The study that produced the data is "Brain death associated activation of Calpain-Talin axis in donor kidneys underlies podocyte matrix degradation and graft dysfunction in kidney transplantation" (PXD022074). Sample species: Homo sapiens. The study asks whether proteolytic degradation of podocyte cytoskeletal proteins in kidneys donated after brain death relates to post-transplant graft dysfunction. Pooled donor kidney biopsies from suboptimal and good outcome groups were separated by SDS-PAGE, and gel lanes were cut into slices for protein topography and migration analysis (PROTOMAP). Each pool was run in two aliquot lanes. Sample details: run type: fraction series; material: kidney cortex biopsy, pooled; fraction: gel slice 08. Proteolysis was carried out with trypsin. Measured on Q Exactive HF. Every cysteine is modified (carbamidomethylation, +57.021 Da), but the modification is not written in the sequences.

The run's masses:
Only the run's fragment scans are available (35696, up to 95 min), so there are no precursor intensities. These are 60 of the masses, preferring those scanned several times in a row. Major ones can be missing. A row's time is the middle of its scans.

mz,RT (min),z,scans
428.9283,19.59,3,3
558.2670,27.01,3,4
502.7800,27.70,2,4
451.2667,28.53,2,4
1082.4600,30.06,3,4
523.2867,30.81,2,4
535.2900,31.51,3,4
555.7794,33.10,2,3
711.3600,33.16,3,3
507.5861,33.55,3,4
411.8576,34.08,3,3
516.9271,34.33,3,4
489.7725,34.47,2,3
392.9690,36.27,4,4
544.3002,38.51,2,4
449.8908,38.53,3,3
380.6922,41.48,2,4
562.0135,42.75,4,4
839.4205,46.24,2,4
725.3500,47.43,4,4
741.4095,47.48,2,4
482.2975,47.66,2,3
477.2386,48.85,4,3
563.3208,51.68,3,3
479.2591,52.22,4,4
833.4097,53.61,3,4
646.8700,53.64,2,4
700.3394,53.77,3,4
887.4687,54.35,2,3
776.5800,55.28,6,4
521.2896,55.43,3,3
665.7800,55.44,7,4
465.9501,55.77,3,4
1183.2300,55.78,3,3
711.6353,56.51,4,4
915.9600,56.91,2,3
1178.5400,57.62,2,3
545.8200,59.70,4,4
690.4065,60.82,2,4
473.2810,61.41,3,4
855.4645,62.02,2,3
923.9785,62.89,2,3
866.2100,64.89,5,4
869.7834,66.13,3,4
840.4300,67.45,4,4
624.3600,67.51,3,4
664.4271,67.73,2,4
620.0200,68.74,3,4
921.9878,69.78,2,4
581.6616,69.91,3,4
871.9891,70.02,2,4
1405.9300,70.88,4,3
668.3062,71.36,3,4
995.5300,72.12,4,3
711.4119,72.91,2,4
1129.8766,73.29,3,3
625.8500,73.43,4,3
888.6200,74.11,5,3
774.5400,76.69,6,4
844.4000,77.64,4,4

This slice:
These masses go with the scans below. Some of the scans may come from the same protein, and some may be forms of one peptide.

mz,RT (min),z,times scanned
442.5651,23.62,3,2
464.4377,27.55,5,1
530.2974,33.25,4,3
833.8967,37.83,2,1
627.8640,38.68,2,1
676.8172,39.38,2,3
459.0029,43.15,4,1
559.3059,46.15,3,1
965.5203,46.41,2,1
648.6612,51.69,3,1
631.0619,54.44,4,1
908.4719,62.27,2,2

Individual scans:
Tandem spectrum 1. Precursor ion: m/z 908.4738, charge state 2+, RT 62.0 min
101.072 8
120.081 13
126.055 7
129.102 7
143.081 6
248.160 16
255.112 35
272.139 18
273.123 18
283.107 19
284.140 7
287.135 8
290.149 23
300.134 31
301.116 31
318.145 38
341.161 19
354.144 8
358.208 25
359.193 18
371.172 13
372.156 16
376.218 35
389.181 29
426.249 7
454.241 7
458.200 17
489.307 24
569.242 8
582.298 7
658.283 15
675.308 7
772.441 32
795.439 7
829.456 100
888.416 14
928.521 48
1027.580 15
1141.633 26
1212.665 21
Candidate sequences:
* [Acetyl]-QFASQANVVGPWIQTK, probability 0.50
From: Alpha-actinin-4 (ACTN4, O43707), if the peptide is right
Annotated peaks: {"101.072": "imm. Q", "120.081": "imm. F", "129.102": "y1-H2O", "143.081": "a1", "248.160": "y2", "284.140": "int. PW", "287.135": "int. ASQ", "290.149": "a2", "300.134": "b2-H2O", "301.116": "b2-NH3", "318.145": "b2", "341.161": "int. GPW", "358.208": "y3-H2O", "359.193": "y3-NH3", "371.172": "b3-H2O", "372.156": "b3-NH3", "376.218": "y3", "389.181": "b3", "454.241": "int. GPWI", "458.200": "b4-H2O", "489.307": "y4", "658.283": "b6-NH3", "675.308": "b6", "772.441": "y6", "829.456": "y7", "888.416": "b8", "928.521": "y8", "1027.580": "y9", "1141.633": "y10", "1212.665": "y11"}

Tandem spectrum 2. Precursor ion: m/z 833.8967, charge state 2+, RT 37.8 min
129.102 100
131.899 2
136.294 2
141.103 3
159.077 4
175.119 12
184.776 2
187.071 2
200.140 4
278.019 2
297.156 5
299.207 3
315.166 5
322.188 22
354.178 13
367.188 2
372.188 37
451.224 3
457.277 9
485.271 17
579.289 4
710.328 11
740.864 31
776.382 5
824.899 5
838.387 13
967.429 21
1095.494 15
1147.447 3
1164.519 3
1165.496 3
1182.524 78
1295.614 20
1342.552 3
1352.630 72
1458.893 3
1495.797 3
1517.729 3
Candidate sequences:
* DAKGISQEQMQEFR, probability 0.99
From: Alpha-actinin-4 (ACTN4, O43707)
Annotated peaks: {"159.077": "a2", "175.119": "y1", "187.071": "b2", "200.140": "int. AK", "297.156": "b3-H2O", "299.207": "int. KGI", "315.166": "b3", "322.188": "y2", "354.178": "b4-H2O", "372.188": "b4", "451.224": "y3", "457.277": "a5", "485.271": "b5", "579.289": "y4", "710.328": "y5", "740.864": "y12++", "776.382": "y13++", "824.899": "p-H2O++", "838.387": "y6", "967.429": "y7", "1095.494": "y8", "1164.519": "y9-H2O", "1165.496": "y9-NH3", "1182.524": "y9", "1295.614": "y10", "1352.630": "y11"}

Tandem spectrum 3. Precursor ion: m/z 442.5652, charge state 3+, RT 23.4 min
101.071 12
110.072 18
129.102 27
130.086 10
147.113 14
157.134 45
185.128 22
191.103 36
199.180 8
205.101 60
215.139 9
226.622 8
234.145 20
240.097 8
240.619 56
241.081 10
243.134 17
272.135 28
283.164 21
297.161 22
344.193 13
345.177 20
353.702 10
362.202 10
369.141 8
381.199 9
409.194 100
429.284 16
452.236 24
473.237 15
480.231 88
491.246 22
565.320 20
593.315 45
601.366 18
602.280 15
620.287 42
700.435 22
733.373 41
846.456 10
Candidate sequences:
* RDHALLEEQSK, probability 0.99
From: Alpha-actinin-4 (ACTN4, O43707)
Annotated peaks: {"101.071": "imm. Q", "110.072": "imm. H", "129.102": "y1-H2O", "130.086": "y1-NH3", "147.113": "y1", "157.134": "int. AL-CO", "185.128": "int. AL", "205.101": "b3++", "215.139": "int. LE-CO", "234.145": "y2", "240.619": "b4++", "243.134": "int. LE", "272.135": "b2", "297.161": "b5++", "344.193": "y3-H2O", "345.177": "y3-NH3", "353.702": "b6++", "362.202": "y3", "381.199": "a3", "409.194": "b3", "452.236": "a4", "473.237": "y4-H2O", "480.231": "b4", "491.246": "y4", "565.320": "a5", "593.315": "b5", "602.280": "y5-H2O", "620.287": "y5", "733.373": "y6", "846.456": "y7"}

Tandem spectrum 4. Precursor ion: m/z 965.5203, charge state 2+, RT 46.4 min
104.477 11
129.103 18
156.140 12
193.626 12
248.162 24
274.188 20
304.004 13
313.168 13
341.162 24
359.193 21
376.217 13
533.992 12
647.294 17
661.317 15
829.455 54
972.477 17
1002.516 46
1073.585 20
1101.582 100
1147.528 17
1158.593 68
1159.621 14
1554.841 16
Candidate sequences:
* RQFASQANVVGPWIQTK, probability 0.90
From: Alpha-actinin-4 (ACTN4, O43707)
Annotated peaks: {"129.103": "y1-H2O", "248.162": "y2", "341.162": "int. GPW", "359.193": "y3-NH3", "376.217": "y3", "829.455": "y7", "1002.516": "b9", "1073.585": "a10", "1101.582": "b10", "1158.593": "b11", "1554.841": "b14"}

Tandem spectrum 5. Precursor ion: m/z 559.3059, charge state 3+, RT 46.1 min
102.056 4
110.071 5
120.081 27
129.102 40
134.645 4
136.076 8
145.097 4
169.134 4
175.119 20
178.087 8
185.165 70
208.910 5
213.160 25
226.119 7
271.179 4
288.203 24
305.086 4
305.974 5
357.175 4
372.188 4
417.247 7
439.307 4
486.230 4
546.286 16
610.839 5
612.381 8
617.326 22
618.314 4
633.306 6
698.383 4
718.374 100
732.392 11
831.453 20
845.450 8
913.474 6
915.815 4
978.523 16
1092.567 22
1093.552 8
Candidate sequences:
* VLAGDKNFITAEELR, probability 0.99
From: Alpha-actinin-4 (ACTN4, O43707)
Annotated peaks: {"102.056": "imm. E", "120.081": "imm. F", "175.119": "y1", "185.165": "a2", "213.160": "b2", "271.179": "y2-NH3", "288.203": "y2", "357.175": "int. LAGD", "372.188": "int. AGDK", "417.247": "y3", "546.286": "y4", "610.839": "y10++", "617.326": "y5", "698.383": "b7", "718.374": "y6", "831.453": "y7", "845.450": "b8", "978.523": "y8", "1092.567": "y9"}

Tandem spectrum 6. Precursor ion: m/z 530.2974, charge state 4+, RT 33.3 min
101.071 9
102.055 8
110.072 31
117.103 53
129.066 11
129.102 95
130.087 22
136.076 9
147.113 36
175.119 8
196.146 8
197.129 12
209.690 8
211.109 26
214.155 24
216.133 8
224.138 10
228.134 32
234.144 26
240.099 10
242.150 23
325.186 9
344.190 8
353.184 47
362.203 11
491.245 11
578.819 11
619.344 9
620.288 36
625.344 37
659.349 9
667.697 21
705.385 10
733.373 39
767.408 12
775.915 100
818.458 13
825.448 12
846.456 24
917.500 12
Compared with scan 3, this peptide measures about 792.49 Da heavier. Recurring here: that scan's y1, y2, y3, y4, y5, y6 and y7.
Candidate sequences:
* VQQLVPKRDHALLEEQSK, probability 0.99
From: Alpha-actinin-4 (ACTN4, O43707)
Annotated peaks: {"101.071": "imm. Q", "102.055": "imm. E", "110.072": "imm. H", "129.102": "y1-H2O", "130.087": "y1-NH3", "147.113": "y1", "197.129": "int. VP", "211.109": "b2-NH3", "214.155": "int. QL-CO", "216.133": "y2-H2O", "228.134": "b2", "234.144": "y2", "242.150": "int. QL", "344.190": "y3-H2O", "362.203": "y3", "491.245": "y4", "620.288": "y5", "733.373": "y6", "767.408": "y13-NH3++", "775.915": "y13++", "825.448": "y14++", "846.456": "y7", "917.500": "y8"}

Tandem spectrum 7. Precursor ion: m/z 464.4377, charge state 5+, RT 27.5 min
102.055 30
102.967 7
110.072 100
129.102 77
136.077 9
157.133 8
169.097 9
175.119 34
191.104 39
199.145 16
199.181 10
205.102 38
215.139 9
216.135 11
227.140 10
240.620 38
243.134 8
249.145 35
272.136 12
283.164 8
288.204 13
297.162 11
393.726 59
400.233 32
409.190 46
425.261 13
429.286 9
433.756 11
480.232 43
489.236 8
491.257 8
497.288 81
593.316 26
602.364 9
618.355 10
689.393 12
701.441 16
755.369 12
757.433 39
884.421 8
Relative to scan 3, this peptide measures about 992.48 Da heavier. Shared peaks include that scan's b2, b3, b3++, b4, b4++, b5 and b5++.
Candidate sequences:
* RDHALLEEQSKQQSNEHLR, probability 0.90
From: Alpha-actinin-4 (ACTN4, O43707)
Annotated peaks: {"102.055": "imm. E", "110.072": "imm. H", "175.119": "y1", "205.102": "b3++", "240.620": "b4++", "272.136": "b2", "288.204": "y2", "297.162": "b5++", "409.190": "b3", "425.261": "y3", "480.232": "b4", "593.316": "b5"}

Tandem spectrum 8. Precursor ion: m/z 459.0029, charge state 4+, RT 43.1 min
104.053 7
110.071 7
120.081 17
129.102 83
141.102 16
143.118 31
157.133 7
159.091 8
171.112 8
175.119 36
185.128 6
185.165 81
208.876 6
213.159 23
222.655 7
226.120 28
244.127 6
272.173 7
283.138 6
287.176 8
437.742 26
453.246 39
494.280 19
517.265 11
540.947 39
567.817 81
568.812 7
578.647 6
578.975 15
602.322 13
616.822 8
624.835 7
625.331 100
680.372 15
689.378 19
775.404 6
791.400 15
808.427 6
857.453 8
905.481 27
Relative to scan 5, this peptide measures about 157.09 Da heavier. The peaks in common include that scan's b2 and y1. Moved by the same mass, divided by the ion's charge: that scan's y10++ to 689.378 (y11++ here).
Candidate sequences:
* VLAGDKN[Deamidated]FITAEELRR, probability 0.98
From: Alpha-actinin-4 (ACTN4, O43707)
Annotated peaks: {"120.081": "imm. F", "157.133": "int. LA-CO", "175.119": "y1", "185.128": "int. LA", "185.165": "a2", "213.159": "b2", "222.655": "y3++", "244.127": "int. DK", "287.176": "y4++", "437.742": "y7++", "494.280": "y8++", "517.265": "y13+++", "540.947": "y14+++", "567.817": "y9++", "578.647": "y15+++", "616.822": "y10-NH3++", "625.331": "y10++", "680.372": "y11-H2O++", "689.378": "y11++", "775.404": "y13++", "857.453": "y7-NH3"}

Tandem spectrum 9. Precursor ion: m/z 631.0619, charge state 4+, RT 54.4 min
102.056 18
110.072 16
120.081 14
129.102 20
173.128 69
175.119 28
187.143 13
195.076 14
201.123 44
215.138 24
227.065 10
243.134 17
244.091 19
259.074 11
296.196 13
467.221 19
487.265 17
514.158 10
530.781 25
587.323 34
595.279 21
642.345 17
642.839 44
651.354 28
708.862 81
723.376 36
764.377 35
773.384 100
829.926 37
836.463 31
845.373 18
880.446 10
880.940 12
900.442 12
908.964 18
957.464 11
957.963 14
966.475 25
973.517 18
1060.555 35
Candidate sequences:
* ISIEM[Oxidation]N[Deamidated]GTLEDQLSHLKQYER, probability 0.95
From: Alpha-actinin-4 (ACTN4, O43707)
Annotated peaks: {"102.056": "imm. E", "110.072": "imm. H", "173.128": "a2", "175.119": "y1", "187.143": "int. TL-CO", "201.123": "b2", "215.138": "int. TL", "243.134": "int. IE", "244.091": "int. DQ", "296.196": "b3-H2O", "467.221": "y3", "487.265": "y7++", "530.781": "y8++", "587.323": "y9++", "595.279": "y4", "642.345": "y10-H2O++", "642.839": "y10-NH3++", "651.354": "y10++", "708.862": "y11++", "723.376": "y5", "764.377": "y12-H2O++", "773.384": "y12++", "829.926": "y13++", "836.463": "y6", "845.373": "b8-H2O", "880.446": "y14++", "880.940": "y14++ isotope", "900.442": "y15-NH3++", "908.964": "y15++", "957.464": "y16-H2O++", "957.963": "y16-NH3++", "966.475": "y16++", "973.517": "y7", "1060.555": "y8"}

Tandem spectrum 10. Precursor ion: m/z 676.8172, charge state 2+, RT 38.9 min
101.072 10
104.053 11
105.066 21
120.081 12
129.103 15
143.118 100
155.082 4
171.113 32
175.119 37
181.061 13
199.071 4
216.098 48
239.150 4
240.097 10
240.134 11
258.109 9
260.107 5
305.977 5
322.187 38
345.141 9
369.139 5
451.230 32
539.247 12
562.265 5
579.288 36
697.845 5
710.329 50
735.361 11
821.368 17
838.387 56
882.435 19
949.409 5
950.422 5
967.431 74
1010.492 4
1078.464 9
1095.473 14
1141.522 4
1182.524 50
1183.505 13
Relative to scan 2, the neutral mass is about 314.16 Da lighter. Shared peaks include scan 2's y1, y2, y3, y4, y5, y6, y7 and y9. Shifted by that mass: that scan's b5 to 171.113 (b2 here).
Candidate sequences:
* GISQEQMQEFR, probability 0.99
From: Alpha-actinin-4 (ACTN4, O43707)
Annotated peaks: {"101.072": "imm. Q", "104.053": "imm. M", "120.081": "imm. F", "143.118": "a2", "171.113": "b2", "175.119": "y1", "216.098": "int. SQ", "240.097": "int. QE-H2O", "240.134": "b3-H2O", "258.109": "int. QE", "260.107": "int. QM", "322.187": "y2", "345.141": "int. SQE", "451.230": "y3", "539.247": "y8-H2O++", "562.265": "y4-NH3", "579.288": "y4", "710.329": "y5", "821.368": "y6-NH3", "838.387": "y6", "967.431": "y7", "1078.464": "y8-NH3", "1182.524": "y9"}

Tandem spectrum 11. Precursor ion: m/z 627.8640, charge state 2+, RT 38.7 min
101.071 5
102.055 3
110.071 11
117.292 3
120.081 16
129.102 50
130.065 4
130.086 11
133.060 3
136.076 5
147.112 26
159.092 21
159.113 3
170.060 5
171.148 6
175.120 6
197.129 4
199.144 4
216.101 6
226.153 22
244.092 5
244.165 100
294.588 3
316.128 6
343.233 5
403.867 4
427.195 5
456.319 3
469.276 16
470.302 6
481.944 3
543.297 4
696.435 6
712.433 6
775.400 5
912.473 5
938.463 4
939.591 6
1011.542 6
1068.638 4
Candidate sequences:
* WEKVQQLVPK, probability 0.99
From: Alpha-actinin-4 (ACTN4, O43707)
Annotated peaks: {"101.071": "imm. Q", "102.055": "imm. E", "129.102": "y1-H2O", "130.086": "y1-NH3", "147.112": "y1", "159.092": "imm. W", "197.129": "int. VP", "226.153": "y2-H2O", "244.165": "y2", "316.128": "b2", "343.233": "y3", "427.195": "b3-NH3", "456.319": "y4", "469.276": "int. VQQL", "470.302": "y8++", "543.297": "b4", "712.433": "y6", "939.591": "y8", "1068.638": "y9"}

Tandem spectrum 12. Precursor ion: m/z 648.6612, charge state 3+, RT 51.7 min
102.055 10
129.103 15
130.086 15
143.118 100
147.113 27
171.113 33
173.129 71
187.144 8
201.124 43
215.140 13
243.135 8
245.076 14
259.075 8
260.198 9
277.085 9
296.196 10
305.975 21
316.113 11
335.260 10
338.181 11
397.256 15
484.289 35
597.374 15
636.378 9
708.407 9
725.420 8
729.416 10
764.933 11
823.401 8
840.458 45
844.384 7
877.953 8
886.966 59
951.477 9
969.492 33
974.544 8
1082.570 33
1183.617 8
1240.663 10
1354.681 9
Candidate sequences:
* ISIEM[Oxidation]NGTLEDQLSHLK, probability 0.99
From: Alpha-actinin-4 (ACTN4, O43707)
Annotated peaks: {"102.055": "imm. E", "129.103": "y1-H2O", "130.086": "y1-NH3", "147.113": "y1", "173.129": "a2", "187.144": "int. TL-CO", "201.124": "b2", "215.140": "int. TL", "243.135": "int. IE", "245.076": "int. ED", "259.075": "int. EM[Oxidation]-H2O", "260.198": "y2", "277.085": "int. EM[Oxidation]", "296.196": "b3-H2O", "338.181": "int. LSH", "397.256": "y3", "484.289": "y4", "597.374": "y5", "708.407": "y6-NH3", "725.420": "y6", "840.458": "y7", "844.384": "b8-H2O", "951.477": "y8-H2O", "969.492": "y8", "1082.570": "y9", "1183.617": "y10", "1240.663": "y11", "1354.681": "y12"}

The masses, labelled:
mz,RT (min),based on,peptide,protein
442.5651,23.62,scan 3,RDHALLEEQSK,ACTN4
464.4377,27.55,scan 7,RDHALLEEQSKQQSNEHLR,ACTN4
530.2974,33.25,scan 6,VQQLVPKRDHALLEEQSK,ACTN4
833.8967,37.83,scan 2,DAKGISQEQMQEFR,ACTN4
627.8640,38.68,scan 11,WEKVQQLVPK,ACTN4
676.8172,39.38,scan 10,GISQEQMQEFR,ACTN4
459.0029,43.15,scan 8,VLAGDKN[Deamidated]FITAEELRR,ACTN4
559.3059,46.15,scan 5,VLAGDKNFITAEELR,ACTN4
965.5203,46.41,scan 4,RQFASQANVVGPWIQTK,ACTN4
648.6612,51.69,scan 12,ISIEM[Oxidation]NGTLEDQLSHLK,ACTN4
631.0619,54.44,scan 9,ISIEM[Oxidation]N[Deamidated]GTLEDQLSHLKQYER,ACTN4
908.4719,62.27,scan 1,[Acetyl]-QFASQANVVGPWIQTK (only a guess),"ACTN4, if the peptide is right"

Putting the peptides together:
- Scans 2, 3, 4, 5, 6, 7, 8, 9, 10, 11 and 12: 11 peptides of Alpha-actinin-4 (ACTN4, O43707). These scans cover residues 623-668, 675-695, 758-771 and 854-869 of its 911 residues. Scan 1 may belong here too.